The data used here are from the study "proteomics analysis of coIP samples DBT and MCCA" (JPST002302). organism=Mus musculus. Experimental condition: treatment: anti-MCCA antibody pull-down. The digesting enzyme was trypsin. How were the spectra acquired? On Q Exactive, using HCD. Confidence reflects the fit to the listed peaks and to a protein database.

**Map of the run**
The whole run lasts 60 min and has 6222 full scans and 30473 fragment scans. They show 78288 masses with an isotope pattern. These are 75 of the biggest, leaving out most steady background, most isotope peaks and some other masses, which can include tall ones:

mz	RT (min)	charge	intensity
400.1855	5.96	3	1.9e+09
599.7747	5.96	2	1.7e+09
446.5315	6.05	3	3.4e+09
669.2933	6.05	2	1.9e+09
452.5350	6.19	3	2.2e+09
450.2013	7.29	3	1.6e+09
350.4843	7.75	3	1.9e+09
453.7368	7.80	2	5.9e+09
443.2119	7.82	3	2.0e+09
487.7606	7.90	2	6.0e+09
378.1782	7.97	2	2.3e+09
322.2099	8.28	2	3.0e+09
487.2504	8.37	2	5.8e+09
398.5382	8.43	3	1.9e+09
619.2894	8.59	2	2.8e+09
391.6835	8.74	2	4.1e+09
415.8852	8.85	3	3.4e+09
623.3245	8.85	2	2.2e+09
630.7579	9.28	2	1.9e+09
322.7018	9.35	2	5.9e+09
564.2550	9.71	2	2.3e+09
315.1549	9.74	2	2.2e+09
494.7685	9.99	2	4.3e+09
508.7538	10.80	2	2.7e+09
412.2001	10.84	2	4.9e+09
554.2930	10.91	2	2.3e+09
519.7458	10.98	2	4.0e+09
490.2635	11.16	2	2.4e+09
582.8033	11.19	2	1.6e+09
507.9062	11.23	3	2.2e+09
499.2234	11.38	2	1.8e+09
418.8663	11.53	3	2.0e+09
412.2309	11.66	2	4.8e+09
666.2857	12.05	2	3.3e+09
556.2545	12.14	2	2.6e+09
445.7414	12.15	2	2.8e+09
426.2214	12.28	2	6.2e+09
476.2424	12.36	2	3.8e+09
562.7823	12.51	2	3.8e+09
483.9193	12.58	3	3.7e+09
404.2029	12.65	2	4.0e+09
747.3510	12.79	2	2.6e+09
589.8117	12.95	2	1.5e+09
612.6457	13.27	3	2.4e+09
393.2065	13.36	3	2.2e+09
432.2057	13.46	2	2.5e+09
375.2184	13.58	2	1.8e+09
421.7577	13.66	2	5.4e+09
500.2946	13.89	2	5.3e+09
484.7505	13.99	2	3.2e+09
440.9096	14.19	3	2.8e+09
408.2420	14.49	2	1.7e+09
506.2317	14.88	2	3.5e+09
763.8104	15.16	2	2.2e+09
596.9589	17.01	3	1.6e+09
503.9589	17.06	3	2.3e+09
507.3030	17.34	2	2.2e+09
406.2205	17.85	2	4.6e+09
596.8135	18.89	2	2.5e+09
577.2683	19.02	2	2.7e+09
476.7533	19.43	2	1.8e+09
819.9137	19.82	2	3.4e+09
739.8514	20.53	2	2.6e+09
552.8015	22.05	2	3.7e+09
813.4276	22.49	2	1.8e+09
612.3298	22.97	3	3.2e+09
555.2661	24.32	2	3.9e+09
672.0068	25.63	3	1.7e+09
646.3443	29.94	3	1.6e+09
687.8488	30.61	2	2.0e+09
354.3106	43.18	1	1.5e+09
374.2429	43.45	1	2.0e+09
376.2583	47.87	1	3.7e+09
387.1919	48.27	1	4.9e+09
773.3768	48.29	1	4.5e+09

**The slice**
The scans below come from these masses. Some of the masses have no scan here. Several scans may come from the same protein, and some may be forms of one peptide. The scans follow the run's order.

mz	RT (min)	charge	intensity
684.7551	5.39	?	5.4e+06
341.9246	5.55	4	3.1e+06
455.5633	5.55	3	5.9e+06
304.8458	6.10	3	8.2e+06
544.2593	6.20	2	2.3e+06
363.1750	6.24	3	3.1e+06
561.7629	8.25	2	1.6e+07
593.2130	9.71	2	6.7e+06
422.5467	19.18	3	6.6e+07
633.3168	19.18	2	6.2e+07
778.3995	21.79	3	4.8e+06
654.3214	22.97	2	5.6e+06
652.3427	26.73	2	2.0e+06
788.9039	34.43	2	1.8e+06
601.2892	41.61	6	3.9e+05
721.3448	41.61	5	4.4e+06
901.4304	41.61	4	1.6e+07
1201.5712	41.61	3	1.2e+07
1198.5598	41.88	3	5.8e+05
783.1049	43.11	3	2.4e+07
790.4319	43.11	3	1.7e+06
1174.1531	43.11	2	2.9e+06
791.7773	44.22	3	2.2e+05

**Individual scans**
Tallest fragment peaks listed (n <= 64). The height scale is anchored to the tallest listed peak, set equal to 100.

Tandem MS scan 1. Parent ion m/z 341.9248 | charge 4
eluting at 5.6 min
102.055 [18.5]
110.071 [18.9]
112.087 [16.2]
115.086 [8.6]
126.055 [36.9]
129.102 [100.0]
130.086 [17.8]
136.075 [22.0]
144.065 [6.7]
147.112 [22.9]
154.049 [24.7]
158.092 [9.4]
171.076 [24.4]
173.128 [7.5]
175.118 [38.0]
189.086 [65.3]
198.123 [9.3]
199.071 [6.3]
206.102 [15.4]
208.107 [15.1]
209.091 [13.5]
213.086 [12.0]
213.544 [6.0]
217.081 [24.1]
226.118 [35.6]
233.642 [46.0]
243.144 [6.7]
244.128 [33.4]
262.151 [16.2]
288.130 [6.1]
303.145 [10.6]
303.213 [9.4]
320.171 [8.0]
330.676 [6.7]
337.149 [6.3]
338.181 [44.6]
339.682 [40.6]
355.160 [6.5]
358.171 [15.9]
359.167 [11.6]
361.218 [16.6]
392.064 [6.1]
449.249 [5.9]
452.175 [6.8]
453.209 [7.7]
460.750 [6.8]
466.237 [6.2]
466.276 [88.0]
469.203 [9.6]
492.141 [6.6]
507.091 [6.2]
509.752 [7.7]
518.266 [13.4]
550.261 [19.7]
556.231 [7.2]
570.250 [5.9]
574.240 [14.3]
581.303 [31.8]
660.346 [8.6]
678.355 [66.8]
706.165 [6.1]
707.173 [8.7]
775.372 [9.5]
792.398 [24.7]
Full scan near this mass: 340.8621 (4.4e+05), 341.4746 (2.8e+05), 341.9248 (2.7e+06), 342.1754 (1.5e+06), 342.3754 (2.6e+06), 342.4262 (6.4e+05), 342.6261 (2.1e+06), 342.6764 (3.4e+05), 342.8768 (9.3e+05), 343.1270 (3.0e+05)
ID: ISEDKNPDYRK
P(correct): 99%
Runners-up: none
Identified fragments:
147.112  y1
303.213  y2
466.276  y3
233.642  y3^2+
581.303  y4
678.355  y5
339.682  y5^2+
792.398  y6
460.750  y7^2+
518.266  y8^2+
129.102  y1-18
130.086  y1-17
449.249  y3-17
660.346  y5-18
330.676  y5-18^2+
775.372  y6-17
509.752  y8-17^2+
173.128  a2
358.171  internal DKN
102.055  E immonium
112.087  R-17 immonium
136.075  Y immonium

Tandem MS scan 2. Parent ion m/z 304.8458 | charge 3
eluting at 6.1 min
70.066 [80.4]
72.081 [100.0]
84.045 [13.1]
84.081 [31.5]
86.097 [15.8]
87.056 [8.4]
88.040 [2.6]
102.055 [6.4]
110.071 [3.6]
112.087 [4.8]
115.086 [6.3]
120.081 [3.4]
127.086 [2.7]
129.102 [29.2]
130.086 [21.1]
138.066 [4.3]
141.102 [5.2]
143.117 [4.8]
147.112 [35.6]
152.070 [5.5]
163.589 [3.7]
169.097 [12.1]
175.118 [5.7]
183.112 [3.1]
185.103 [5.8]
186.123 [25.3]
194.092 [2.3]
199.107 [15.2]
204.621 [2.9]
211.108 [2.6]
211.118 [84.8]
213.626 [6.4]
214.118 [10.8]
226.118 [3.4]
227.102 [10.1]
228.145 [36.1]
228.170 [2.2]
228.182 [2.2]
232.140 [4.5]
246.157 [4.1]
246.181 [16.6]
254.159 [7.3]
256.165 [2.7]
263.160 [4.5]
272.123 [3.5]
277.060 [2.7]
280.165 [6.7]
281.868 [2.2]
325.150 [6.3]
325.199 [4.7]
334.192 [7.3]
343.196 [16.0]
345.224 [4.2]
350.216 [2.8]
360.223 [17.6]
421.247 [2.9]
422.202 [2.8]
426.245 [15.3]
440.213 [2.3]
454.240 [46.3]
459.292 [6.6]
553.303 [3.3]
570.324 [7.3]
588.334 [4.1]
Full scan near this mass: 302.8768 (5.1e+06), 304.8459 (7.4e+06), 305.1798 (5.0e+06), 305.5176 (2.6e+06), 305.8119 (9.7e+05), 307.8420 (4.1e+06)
ID: ARPEVNVK
P(correct): 99%
Runners-up: none
Identified fragments:
147.112  y1
246.181  y2
360.223  y3
459.292  y4
588.334  y5
343.196  y6^2+
421.247  y7^2+
228.145  b2
325.199  b3
454.240  b4
553.303  b5
129.102  y1-18
130.086  y1-17
228.170  y2-18
570.324  y5-18
334.192  y6-18^2+
211.118  b2-17
426.245  a4
186.123  internal VN-28
199.107  internal PE-28
214.118  internal VN
227.102  internal PE
254.159  internal RP
440.213  internal PEVN
70.066  P immonium
72.081  V immonium
84.045  E-18 immonium
84.081  K-17 immonium
87.056  N immonium
102.055  E immonium
112.087  R-17 immonium

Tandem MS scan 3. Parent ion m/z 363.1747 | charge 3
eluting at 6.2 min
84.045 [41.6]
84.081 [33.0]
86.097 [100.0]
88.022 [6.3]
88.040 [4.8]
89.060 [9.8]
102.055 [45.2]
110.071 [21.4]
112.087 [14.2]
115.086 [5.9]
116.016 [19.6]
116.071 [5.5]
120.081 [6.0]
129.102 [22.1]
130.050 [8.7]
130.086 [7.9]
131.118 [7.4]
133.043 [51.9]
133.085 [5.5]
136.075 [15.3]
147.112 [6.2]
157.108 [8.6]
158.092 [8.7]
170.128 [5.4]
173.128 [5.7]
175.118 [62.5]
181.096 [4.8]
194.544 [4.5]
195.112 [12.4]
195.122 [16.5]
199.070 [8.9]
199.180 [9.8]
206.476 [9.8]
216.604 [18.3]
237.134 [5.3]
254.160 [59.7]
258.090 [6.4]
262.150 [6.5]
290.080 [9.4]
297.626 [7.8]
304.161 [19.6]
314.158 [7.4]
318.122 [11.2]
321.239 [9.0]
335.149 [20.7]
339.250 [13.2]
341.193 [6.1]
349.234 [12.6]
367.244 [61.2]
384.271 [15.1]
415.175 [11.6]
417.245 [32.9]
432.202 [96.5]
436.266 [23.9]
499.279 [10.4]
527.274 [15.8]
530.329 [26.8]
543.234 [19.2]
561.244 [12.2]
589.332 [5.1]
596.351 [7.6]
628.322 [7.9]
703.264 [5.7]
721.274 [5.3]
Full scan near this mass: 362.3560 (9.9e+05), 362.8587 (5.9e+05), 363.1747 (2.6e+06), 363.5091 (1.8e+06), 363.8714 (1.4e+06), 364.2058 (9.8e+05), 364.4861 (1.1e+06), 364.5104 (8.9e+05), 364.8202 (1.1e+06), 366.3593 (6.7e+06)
ID: RPIC(+57.02)EPC(+57.02)R
P(correct): 99%
Runners-up: none
Identified fragments:
175.118  y1
335.149  y2
432.202  y3
216.604  y3^2+
561.244  y4
721.274  y5
254.160  b2
367.244  b3
527.274  b4
157.108  y1-18
158.092  y1-17
318.122  y2-17
415.175  y3-17
543.234  y4-18
703.264  y5-18
237.134  b2-17
349.234  b3-18
339.250  a3
499.279  a4
258.090  internal PC(+57.02)
290.080  internal C(+57.02)E
84.045  E-18 immonium
86.097  L/I immonium
102.055  E immonium
112.087  R-17 immonium
133.043  C(cam) immonium

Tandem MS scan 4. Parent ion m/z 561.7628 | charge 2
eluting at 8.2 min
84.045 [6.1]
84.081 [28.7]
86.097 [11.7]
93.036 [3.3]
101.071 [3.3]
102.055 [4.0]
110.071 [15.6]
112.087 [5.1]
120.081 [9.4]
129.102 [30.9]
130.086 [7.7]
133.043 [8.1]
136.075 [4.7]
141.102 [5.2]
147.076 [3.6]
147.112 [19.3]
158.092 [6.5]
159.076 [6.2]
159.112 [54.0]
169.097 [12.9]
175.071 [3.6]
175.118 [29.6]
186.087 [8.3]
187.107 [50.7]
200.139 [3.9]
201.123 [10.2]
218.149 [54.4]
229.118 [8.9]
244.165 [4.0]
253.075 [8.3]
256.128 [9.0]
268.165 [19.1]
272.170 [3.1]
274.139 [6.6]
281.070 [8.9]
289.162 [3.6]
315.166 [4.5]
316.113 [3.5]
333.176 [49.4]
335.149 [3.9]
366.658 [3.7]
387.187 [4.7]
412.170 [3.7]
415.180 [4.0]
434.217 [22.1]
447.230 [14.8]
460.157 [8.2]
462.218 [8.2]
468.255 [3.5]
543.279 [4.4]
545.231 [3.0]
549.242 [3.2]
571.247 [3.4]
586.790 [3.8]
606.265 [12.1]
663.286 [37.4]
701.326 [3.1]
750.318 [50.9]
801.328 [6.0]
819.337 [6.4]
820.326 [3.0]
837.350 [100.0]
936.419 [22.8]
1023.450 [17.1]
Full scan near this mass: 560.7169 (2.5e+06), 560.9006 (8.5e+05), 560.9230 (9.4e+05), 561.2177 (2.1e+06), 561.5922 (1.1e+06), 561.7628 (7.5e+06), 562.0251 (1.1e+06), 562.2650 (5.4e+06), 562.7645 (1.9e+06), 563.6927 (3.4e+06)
ID: VSVSSGGDC(+57.02)VR
P(correct): 99%
Runners-up: none
Identified fragments:
175.118  y1
434.217  y3
549.242  y4
606.265  y5
663.286  y6
750.318  y7
837.350  y8
936.419  y9
1023.450  y10
187.107  b2
158.092  y1-17
366.658  y7-18^2+
819.337  y8-18
820.326  y8-17
169.097  b2-18
268.165  b3-18
159.112  a2
147.076  internal SS-28
175.071  internal SS
256.128  internal SVS-18
274.139  internal SVS
112.087  R-17 immonium
133.043  C(cam) immonium

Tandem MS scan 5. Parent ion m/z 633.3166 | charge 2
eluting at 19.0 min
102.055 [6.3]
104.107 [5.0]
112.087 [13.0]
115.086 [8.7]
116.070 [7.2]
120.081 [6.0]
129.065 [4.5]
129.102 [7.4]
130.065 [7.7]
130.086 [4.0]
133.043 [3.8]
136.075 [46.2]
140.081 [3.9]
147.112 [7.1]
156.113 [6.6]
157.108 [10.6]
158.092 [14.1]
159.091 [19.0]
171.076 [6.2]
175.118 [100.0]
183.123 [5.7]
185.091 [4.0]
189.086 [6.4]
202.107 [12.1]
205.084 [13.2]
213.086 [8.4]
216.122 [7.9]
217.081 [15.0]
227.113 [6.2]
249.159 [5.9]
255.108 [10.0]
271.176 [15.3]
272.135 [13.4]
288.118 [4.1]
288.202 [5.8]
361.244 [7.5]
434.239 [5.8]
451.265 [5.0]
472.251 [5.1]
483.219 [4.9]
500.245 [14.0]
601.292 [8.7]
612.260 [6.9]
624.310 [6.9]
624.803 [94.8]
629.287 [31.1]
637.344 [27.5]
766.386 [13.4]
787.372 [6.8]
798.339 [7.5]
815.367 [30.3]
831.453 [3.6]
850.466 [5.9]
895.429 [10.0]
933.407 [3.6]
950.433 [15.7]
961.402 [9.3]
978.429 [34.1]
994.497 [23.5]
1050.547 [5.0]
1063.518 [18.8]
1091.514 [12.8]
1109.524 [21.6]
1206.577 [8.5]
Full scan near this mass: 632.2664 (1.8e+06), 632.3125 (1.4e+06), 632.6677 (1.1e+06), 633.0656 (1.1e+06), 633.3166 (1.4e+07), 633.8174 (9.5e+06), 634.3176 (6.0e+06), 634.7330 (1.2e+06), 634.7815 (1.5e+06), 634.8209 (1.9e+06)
ID: RDVEEWYIR
P(correct): 99%
Runners-up: none
Identified fragments:
175.118  y1
288.202  y2
451.265  y3
637.344  y4
766.386  y5
895.429  y6
994.497  y7
1109.524  y8
272.135  b2
500.245  b4
629.287  b5
815.367  b6
978.429  b7
1091.514  b8
157.108  y1-18
158.092  y1-17
271.176  y2-17
434.239  y3-17
255.108  b2-17
483.219  b4-17
612.260  b5-17
798.339  b6-17
961.402  b7-17
472.251  a4
601.292  a5
787.372  a6
950.433  a7
1063.518  a8
624.310  p-18^2+
624.803  p-17^2+
102.055  E immonium
112.087  R-17 immonium
136.075  Y immonium
159.091  W immonium

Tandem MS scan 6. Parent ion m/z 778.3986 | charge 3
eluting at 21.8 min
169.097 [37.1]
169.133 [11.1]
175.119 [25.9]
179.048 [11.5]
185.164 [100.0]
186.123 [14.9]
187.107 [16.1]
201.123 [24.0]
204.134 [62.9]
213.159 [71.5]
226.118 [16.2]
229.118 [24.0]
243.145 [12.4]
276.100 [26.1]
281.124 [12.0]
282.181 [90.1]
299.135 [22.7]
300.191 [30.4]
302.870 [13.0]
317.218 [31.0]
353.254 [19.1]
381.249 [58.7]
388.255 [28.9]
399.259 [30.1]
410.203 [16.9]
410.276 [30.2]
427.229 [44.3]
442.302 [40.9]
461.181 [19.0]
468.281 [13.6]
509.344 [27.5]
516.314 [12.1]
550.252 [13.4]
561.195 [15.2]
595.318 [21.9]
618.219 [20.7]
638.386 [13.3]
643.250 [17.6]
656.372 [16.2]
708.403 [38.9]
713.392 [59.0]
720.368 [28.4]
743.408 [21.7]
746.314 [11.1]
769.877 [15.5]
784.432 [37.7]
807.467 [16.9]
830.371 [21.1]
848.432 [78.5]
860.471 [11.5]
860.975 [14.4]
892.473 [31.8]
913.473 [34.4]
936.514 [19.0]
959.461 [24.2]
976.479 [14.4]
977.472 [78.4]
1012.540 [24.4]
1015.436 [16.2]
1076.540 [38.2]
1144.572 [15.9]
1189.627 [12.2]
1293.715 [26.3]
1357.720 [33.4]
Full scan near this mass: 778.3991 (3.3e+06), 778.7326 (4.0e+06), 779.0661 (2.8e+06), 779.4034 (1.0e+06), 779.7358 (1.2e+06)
ID: VLSVC(+47.98)PSNKPAIVEAGGM(+15.99)QALGK
P(correct): 90%
Runners-up: none
Identified fragments:
204.134  y2
317.218  y3
388.255  y4
516.314  y5
720.368  y7
848.432  y9
977.472  y10
1076.540  y11
1189.627  y12
595.318  y12^2+
1357.720  y14
743.408  y15^2+
892.473  y18^2+
213.159  b2
300.191  b3
399.259  b4
550.252  b5
976.479  b9
1144.572  b11
186.123  y2-18
187.107  y2-17
656.372  y7-64
713.392  y8-64
784.432  y9-64
913.473  y10-64
1012.540  y11-64
1293.715  y14-64
860.471  y18-64^2+
282.181  b3-18
381.249  b4-18
830.371  b8-18
959.461  b9-17
185.164  a2
169.097  internal PA
201.123  internal LS
229.118  internal VE
243.145  internal NK
276.100  internal M(+15.99)Q
281.124  internal PSN-18
299.135  internal PSN
410.276  internal KPAI
427.229  internal PSNK
860.975  y18-64^2+ isotope

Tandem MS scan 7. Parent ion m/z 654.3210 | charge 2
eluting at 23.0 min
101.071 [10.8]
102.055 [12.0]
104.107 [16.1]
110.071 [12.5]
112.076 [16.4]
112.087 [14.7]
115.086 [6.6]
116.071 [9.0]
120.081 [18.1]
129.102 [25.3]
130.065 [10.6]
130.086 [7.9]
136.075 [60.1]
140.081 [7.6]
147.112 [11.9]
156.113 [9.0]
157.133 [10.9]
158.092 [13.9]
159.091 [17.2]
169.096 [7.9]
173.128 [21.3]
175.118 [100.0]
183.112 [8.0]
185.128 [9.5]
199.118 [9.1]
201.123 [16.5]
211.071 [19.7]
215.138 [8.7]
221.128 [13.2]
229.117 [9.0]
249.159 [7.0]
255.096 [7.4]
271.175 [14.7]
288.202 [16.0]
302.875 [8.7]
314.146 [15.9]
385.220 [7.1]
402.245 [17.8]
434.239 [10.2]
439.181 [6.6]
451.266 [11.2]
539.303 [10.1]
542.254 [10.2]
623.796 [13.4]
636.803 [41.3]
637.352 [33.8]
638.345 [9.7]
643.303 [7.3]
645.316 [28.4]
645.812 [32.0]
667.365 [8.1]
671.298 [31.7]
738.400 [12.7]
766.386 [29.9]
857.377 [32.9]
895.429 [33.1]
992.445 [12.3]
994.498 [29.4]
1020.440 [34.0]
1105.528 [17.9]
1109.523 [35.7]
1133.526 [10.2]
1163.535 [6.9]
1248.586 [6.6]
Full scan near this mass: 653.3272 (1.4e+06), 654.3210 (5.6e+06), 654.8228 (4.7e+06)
Compared with scan 5, the neutral mass is about 42.01 Da heavier. Recurring here: that scan's y1, y2, y3, y5, y6, y7 and y8. Shifted by that mass: that scan's b2 to 314.146, b4 to 542.254, b5 to 671.298, b6 to 857.377, b7 to 1020.440.
ID: (+42.01)-RDVEEWYIR
P(correct): 90%
Runners-up: none
Identified fragments:
175.118  y1
288.202  y2
451.266  y3
766.386  y5
895.429  y6
994.498  y7
1109.523  y8
199.118  b1
314.146  b2
542.254  b4
671.298  b5
857.377  b6
1020.440  b7
1133.526  b8
158.092  y1-17
271.175  y2-17
434.239  y3-17
385.220  a3
643.303  a5
992.445  a7
1105.528  a8
645.316  p-18^2+
645.812  p-17^2+
201.123  internal VE-28
229.117  internal VE
102.055  E immonium
112.087  R-17 immonium
136.075  Y immonium
159.091  W immonium

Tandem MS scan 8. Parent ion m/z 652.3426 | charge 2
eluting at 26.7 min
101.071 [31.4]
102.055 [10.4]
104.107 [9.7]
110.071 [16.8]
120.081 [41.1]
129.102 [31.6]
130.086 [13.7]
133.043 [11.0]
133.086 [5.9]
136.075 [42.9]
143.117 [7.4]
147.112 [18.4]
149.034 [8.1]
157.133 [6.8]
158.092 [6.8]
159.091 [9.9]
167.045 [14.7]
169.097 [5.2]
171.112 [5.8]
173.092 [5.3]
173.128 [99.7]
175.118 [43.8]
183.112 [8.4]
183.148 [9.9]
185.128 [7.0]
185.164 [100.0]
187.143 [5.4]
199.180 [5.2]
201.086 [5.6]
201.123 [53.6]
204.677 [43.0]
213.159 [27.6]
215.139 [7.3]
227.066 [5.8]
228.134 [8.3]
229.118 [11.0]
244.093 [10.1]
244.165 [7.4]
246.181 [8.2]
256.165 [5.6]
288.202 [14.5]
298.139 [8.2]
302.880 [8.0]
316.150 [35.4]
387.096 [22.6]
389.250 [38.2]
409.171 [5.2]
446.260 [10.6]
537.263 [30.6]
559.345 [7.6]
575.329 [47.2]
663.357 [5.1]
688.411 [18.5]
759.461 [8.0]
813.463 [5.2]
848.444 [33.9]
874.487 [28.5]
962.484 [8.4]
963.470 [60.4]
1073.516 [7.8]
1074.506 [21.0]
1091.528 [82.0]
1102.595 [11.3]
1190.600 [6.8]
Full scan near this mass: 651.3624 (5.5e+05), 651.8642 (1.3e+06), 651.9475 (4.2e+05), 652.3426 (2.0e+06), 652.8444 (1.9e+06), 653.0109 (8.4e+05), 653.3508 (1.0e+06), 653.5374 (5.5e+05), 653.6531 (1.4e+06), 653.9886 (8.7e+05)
ID: LVQN(+0.98)C(+57.02)LWTLR
P(correct): 95%
Runners-up: LVQ(+0.98)NC(+57.02)LWTLR - 5%
The fragments leave the site open.
Identified fragments for the leading candidate:
175.118  y1
288.202  y2
389.250  y3
575.329  y4
688.411  y5
848.444  y6
963.470  y7
1091.528  y8
1190.600  y9
213.159  b2
158.092  y1-17
1073.516  y8-18
1074.506  y8-17
537.263  y8-18^2+
185.164  a2
187.143  internal TL-28
215.139  internal TL
228.134  internal VQ
244.093  internal QN(+0.98)
101.071  Q immonium
133.043  C(cam) immonium
159.091  W immonium

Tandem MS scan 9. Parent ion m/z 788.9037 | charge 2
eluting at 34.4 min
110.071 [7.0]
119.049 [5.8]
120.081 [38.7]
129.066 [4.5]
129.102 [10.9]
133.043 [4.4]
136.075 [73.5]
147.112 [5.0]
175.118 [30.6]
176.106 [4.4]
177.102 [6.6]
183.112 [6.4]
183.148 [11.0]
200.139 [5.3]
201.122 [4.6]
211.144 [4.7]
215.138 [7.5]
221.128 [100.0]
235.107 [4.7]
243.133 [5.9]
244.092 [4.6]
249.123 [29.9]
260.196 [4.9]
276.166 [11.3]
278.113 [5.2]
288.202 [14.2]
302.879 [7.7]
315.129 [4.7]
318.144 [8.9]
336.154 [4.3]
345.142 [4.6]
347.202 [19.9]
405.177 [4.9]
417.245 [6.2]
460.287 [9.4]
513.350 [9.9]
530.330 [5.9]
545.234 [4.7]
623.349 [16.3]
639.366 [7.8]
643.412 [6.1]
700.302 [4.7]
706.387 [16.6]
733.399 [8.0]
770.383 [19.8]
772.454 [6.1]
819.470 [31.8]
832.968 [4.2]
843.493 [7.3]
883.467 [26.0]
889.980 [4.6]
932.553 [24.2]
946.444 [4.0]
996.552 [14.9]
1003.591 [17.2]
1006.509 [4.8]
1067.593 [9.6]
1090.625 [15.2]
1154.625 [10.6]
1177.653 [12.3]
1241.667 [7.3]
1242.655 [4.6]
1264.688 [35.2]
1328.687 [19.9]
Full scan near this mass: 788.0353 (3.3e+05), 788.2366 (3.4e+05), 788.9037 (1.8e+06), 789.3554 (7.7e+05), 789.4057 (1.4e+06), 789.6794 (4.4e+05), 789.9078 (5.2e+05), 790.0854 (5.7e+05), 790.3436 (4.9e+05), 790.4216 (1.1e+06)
ID: TFSSSALLM(+15.99)YLATR
P(correct): 99%
Runners-up: none
Identified fragments:
175.118  y1
276.166  y2
347.202  y3
460.287  y4
623.349  y5
770.383  y6
883.467  y7
996.552  y8
1067.593  y9
1154.625  y10
1328.687  y12
249.123  b2
336.154  b3
706.387  y6-64
819.470  y7-64
932.553  y8-64
1003.591  y9-64
1090.625  y10-64
1177.653  y11-64
1264.688  y12-64
318.144  b3-18
405.177  b4-18
221.128  a2
235.107  internal FS
120.081  F immonium
136.075  Y immonium

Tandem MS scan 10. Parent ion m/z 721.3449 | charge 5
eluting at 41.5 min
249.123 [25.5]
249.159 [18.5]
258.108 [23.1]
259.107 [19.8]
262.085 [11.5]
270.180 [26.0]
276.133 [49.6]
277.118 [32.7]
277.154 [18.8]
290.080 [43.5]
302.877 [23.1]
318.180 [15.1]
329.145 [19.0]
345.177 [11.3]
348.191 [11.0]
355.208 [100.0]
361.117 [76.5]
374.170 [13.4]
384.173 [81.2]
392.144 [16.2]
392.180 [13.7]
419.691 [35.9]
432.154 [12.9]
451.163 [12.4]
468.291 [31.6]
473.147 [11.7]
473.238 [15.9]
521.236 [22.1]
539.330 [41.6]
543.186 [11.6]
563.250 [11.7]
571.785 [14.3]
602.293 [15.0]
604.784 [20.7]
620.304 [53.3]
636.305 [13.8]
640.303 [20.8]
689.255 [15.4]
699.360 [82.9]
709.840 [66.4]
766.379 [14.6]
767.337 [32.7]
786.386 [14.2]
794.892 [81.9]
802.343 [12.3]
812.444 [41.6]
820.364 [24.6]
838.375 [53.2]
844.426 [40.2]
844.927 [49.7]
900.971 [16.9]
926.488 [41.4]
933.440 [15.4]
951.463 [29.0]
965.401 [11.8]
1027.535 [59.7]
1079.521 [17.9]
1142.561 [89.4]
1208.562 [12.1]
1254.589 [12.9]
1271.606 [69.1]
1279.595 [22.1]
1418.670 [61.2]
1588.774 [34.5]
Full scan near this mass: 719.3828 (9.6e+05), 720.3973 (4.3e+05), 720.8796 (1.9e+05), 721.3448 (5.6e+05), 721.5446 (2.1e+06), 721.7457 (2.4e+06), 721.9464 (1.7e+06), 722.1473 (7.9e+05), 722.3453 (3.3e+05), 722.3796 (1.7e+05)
ID: FQSSAVM(+15.99)ALQEAC(+57.02)EAYLVGLFEDTNLC(+57.02)AIHAK
P(correct): 99%
Runners-up: none
Identified fragments:
355.208  y3
468.291  y4
539.330  y5
699.360  y6
812.444  y7
926.488  y8
1027.535  y9
1142.561  y10
571.785  y10^2+
1271.606  y11
636.305  y11^2+
1418.670  y12
709.840  y12^2+
766.379  y13^2+
1588.774  y14
794.892  y14^2+
844.426  y15^2+
900.971  y16^2+
276.133  b2
521.236  b5
620.304  b6
767.337  b7
838.375  b8
951.463  b9
1079.521  b10
1208.562  b11
1279.595  b12
786.386  y14-17^2+
259.107  b2-17
602.293  b6-18
820.364  b8-18
933.440  b9-18
249.123  internal FE-28
249.159  internal YL-28
258.108  internal QE
262.085  internal C(+57.02)E-28
270.180  internal LVG
277.118  internal FE
277.154  internal YL
290.080  internal C(+57.02)E
318.180  internal GLF
329.145  internal QEA
345.177  internal SSAV
348.191  internal AYL
361.117  internal EAC(+57.02)
392.144  internal FED
432.154  internal AC(+57.02)EA
844.927  y15^2+ isotope

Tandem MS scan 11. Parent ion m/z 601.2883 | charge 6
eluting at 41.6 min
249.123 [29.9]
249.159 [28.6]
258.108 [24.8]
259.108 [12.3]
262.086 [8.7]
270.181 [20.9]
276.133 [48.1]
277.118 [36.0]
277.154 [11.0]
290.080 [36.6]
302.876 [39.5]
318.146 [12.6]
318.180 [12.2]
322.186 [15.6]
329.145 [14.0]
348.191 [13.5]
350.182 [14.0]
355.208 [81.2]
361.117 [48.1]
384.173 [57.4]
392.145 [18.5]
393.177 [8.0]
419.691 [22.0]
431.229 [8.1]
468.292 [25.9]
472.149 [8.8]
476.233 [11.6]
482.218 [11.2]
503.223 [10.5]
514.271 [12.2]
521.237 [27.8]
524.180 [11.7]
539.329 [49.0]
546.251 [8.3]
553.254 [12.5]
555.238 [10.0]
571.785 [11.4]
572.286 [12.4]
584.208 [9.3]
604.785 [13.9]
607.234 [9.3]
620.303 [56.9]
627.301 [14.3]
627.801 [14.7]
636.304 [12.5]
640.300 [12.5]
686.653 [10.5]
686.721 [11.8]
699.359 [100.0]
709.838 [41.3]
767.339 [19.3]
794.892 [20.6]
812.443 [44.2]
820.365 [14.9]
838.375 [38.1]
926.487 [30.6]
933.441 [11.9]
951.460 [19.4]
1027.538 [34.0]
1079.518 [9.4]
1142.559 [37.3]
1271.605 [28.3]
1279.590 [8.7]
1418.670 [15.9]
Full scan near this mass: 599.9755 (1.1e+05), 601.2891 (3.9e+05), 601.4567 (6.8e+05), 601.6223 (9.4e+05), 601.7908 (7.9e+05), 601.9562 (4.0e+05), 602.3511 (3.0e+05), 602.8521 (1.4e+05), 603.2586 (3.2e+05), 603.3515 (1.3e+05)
Same neutral mass as scan 10, in a different charge state and at about the same time. Shared peaks include scan 10's y9, y10, y10^2+, y11, y11^2+, y12, y12^2+ and y14^2+.
ID: FQSSAVM(+15.99)ALQEAC(+57.02)EAYLVGLFEDTNLC(+57.02)AIHAK
P(correct): 99%
Runners-up: none
Identified fragments:
355.208  y3
468.292  y4
539.329  y5
699.359  y6
350.182  y6^2+
812.443  y7
926.487  y8
1027.538  y9
514.271  y9^2+
1142.559  y10
571.785  y10^2+
1271.605  y11
636.304  y11^2+
1418.670  y12
709.838  y12^2+
794.892  y14^2+
276.133  b2
521.237  b5
620.303  b6
767.339  b7
838.375  b8
951.460  b9
1079.518  b10
1279.590  b12
627.301  y11-18^2+
259.108  b2-17
503.223  b5-18
820.365  b8-18
933.441  b9-18
249.123  internal FE-28
249.159  internal YL-28
258.108  internal QE
262.086  internal C(+57.02)E-28
270.181  internal LVG
277.118  internal FE
277.154  internal YL
290.080  internal C(+57.02)E
318.146  internal AVM(+15.99)
318.180  internal GLF
322.186  internal AIH
329.145  internal QEA
348.191  internal AYL
361.117  internal EAC(+57.02)
392.145  internal FED
431.229  internal VM(+15.99)AL
482.218  internal C(+57.02)AIH
524.180  internal C(+57.02)EAY
572.286  y10^2+ isotope
627.801  y11-18^2+ isotope

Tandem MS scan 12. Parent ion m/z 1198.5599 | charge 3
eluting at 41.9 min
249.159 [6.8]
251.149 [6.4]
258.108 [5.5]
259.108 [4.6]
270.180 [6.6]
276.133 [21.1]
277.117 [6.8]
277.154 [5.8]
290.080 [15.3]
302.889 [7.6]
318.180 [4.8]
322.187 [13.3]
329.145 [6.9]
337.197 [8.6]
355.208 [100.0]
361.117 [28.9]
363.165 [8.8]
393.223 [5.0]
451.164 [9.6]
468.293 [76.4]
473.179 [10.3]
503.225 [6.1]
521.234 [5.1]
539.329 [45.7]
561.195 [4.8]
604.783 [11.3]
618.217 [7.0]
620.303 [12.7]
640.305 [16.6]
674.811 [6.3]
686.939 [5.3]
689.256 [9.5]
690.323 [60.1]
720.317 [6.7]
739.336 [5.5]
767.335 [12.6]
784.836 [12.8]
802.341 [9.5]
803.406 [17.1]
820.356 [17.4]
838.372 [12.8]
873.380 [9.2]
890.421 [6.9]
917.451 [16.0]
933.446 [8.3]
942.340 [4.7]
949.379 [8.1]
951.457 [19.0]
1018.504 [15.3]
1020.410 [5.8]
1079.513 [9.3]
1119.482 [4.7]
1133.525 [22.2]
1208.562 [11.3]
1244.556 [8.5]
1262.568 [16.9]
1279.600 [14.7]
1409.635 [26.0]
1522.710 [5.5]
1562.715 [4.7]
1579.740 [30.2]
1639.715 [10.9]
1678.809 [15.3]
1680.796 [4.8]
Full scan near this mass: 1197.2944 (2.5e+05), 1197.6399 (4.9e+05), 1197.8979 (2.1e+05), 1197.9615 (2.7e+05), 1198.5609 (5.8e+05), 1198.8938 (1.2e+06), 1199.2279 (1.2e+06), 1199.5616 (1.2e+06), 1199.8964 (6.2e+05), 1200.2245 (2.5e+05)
Compared with scan 11, the neutral mass is about 9.03 Da lighter. The peaks in common include that scan's b7, b8, b9, b10, b12, y3, y4 and y5. Moved by the same mass: that scan's y6 to 690.323, y7 to 803.406, y8 to 917.451, y9 to 1018.504, y10 to 1133.525.
ID: FQSSAVM(+15.99)ALQEAC(+57.02)EAYLVGLFEDTNLC(+47.98)AIHAK
P(correct): 90%
Runners-up: none
Identified fragments:
355.208  y3
468.293  y4
539.329  y5
690.323  y6
803.406  y7
917.451  y8
1018.504  y9
1133.525  y10
1262.568  y11
1409.635  y12
1522.710  y13
1579.740  y14
1678.809  y15
276.133  b2
363.165  b3
521.234  b5
620.303  b6
767.335  b7
838.372  b8
951.457  b9
1079.513  b10
1208.562  b11
1279.600  b12
1639.715  b15
337.197  y3-18
1244.556  y11-18
1562.715  y14-17
259.108  b2-17
503.225  b5-18
820.356  b8-18
933.446  b9-18
249.159  internal YL-28
251.149  internal IH
258.108  internal QE
270.180  internal LVG
277.117  internal FE
277.154  internal YL
290.080  internal C(+57.02)E
318.180  internal GLF
322.187  internal AIH
329.145  internal QEA
361.117  internal EAC(+57.02)
393.223  internal AIHA
473.179  internal C(+47.98)AIH

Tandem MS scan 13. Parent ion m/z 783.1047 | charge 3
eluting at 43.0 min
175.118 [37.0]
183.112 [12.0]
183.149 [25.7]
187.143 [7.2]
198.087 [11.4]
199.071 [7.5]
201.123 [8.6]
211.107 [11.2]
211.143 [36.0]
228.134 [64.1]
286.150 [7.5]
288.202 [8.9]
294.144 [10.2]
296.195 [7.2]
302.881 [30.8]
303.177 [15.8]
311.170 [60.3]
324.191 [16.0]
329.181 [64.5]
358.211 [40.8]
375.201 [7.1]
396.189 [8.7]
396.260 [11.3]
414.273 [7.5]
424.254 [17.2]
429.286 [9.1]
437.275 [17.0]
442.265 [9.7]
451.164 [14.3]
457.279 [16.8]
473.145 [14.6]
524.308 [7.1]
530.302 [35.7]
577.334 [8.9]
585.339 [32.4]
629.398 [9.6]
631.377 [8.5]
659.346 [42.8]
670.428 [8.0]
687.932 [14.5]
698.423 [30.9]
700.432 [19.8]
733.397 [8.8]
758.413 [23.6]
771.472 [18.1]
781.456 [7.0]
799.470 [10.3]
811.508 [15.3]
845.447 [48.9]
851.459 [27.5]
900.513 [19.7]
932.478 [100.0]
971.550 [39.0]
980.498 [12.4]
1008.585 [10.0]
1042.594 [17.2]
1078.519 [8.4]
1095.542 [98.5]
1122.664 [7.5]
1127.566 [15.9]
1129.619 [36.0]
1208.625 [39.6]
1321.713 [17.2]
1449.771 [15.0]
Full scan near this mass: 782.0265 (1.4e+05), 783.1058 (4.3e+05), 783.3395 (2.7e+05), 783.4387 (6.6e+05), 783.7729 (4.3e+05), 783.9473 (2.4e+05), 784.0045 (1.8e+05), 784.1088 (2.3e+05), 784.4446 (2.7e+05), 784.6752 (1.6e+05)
ID: LNTIPLFVQLLYSSVENIQR
P(correct): 99%
Runners-up: none
Identified fragments:
175.118  y1
303.177  y2
530.302  y4
659.346  y5
758.413  y6
845.447  y7
932.478  y8
1095.542  y9
1208.625  y10
1321.713  y11
1449.771  y12
228.134  b2
329.181  b3
442.265  b4
799.470  b7
286.150  y2-17
1078.519  y9-17
211.107  b2-17
311.170  b3-18
424.254  b4-18
781.456  b7-18
1008.585  b9-18
1122.664  b10-17
414.273  a4
771.472  a7
183.149  internal IP-28
211.143  internal IP
358.211  internal PLF
375.201  internal FVQ
457.279  internal PLFV
585.339  internal PLFVQ
698.423  internal PLFVQL

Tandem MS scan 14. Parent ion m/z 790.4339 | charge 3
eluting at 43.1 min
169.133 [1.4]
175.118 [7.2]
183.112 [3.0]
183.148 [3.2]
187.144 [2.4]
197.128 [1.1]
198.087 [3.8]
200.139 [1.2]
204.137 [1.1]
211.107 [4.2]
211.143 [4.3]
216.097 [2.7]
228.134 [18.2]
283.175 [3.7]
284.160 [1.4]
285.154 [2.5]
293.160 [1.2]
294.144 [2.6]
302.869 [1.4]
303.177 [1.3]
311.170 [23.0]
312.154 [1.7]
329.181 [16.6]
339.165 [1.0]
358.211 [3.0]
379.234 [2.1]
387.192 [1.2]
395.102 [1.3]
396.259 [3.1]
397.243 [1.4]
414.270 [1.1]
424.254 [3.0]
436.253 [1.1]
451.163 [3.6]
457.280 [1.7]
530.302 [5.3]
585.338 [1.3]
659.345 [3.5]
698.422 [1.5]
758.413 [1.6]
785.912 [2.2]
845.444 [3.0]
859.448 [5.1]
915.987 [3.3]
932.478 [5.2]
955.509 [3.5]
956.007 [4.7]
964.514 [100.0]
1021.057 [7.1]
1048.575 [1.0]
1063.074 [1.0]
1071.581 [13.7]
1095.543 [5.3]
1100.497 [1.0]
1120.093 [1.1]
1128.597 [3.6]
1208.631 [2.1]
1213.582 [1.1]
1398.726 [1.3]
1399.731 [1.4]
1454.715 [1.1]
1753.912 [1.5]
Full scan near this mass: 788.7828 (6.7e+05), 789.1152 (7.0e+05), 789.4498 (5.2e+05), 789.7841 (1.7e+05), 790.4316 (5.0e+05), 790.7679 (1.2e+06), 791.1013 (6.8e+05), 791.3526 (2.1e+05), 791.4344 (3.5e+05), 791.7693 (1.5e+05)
ID: no reliable match

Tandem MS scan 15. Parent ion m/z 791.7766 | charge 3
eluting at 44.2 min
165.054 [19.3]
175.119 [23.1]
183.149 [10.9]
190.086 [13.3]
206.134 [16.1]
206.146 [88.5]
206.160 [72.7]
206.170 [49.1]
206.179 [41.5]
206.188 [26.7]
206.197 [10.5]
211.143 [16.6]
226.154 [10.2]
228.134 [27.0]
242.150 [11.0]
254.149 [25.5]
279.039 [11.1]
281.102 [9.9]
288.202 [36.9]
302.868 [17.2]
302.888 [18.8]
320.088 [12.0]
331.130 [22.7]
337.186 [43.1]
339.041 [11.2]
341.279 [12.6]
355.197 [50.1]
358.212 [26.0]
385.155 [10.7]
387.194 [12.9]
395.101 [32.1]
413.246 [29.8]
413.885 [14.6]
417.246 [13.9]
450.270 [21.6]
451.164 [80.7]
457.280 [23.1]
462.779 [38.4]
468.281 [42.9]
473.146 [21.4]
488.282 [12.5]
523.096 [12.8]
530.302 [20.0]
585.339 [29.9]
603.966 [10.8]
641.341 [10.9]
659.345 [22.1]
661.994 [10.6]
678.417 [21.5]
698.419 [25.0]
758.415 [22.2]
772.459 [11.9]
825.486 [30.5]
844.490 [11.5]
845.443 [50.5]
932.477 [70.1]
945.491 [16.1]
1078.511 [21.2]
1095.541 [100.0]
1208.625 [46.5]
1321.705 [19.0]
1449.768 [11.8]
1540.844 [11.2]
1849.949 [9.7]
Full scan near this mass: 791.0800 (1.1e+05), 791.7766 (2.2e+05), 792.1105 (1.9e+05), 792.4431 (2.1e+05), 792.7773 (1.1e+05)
Relative to scan 13, this peptide measures about 26.02 Da heavier. Shared peaks include that scan's y5, y6, y7, y8, y9, y10, y11 and y12. Shifted by that mass: scan 13's b2 to 254.149, b3 to 355.197, b4 to 468.281, b7 to 825.486.
ID: (+26.02)-LNTIPLFVQLLYSSVENIQR
P(correct): 85%
Runners-up: none
Identified fragments:
175.119  y1
530.302  y4
659.345  y5
758.415  y6
845.443  y7
932.477  y8
1095.541  y9
1208.625  y10
1321.705  y11
1449.768  y12
254.149  b2
355.197  b3
468.281  b4
678.417  b6
825.486  b7
641.341  y5-18
1078.511  y9-17
337.186  b3-18
450.270  b4-18
226.154  a2
358.212  internal PLF
457.280  internal PLFV
585.339  internal PLFVQ
698.419  internal PLFVQL

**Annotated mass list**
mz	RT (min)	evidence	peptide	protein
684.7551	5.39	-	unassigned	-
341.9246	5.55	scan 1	ISEDKNPDYRK	Jup
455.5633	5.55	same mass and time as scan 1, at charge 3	ISEDKNPDYRK	Jup
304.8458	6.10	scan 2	ARPEVNVK	Lama2
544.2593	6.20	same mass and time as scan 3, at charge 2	RPIC(+57.02)EPC(+57.02)R	-
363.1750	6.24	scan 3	RPIC(+57.02)EPC(+57.02)R	-
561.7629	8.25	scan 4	VSVSSGGDC(+57.02)VR	Lama2
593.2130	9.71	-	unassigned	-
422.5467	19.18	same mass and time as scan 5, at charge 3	RDVEEWYIR	-
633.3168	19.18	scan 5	RDVEEWYIR	-
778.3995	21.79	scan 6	VLSVC(+47.98)PSNKPAIVEAGGM(+15.99)QALGK	Jup
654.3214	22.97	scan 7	(+42.01)-RDVEEWYIR	-
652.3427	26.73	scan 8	LVQN(+0.98)C(+57.02)LWTLR (site uncertain)	Jup (or a close relative)
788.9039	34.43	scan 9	TFSSSALLM(+15.99)YLATR	Lama2
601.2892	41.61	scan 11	FQSSAVM(+15.99)ALQEAC(+57.02)EAYLVGLFEDTNLC(+57.02)AIHAK	H3c1
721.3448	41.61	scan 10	FQSSAVM(+15.99)ALQEAC(+57.02)EAYLVGLFEDTNLC(+57.02)AIHAK	H3c1
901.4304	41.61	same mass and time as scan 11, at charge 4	FQSSAVM(+15.99)ALQEAC(+57.02)EAYLVGLFEDTNLC(+57.02)AIHAK	H3c1
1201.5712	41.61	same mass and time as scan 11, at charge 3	FQSSAVM(+15.99)ALQEAC(+57.02)EAYLVGLFEDTNLC(+57.02)AIHAK	H3c1
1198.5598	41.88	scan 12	FQSSAVM(+15.99)ALQEAC(+57.02)EAYLVGLFEDTNLC(+47.98)AIHAK	H3c1
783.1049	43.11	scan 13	LNTIPLFVQLLYSSVENIQR	Jup
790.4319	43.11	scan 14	unassigned	-
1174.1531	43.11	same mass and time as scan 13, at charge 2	LNTIPLFVQLLYSSVENIQR	Jup
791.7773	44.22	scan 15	(+26.02)-LNTIPLFVQLLYSSVENIQR	Jup

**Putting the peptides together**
- Scans 1, 6, 8, 13 and 15: 4 peptides of Junction plakoglobin (Jup, Q02257). These scans cover residues 337-359, 368-377, 583-602 and 652-662 of its 745 residues. 1 of the peptides could also come from a close relative.
- Scans 2, 4 and 9: 3 peptides of Laminin subunit alpha-2 (Lama2, Q60675). These scans cover residues 2142-2152, 2366-2379 and 2479-2486 of its 3118 residues.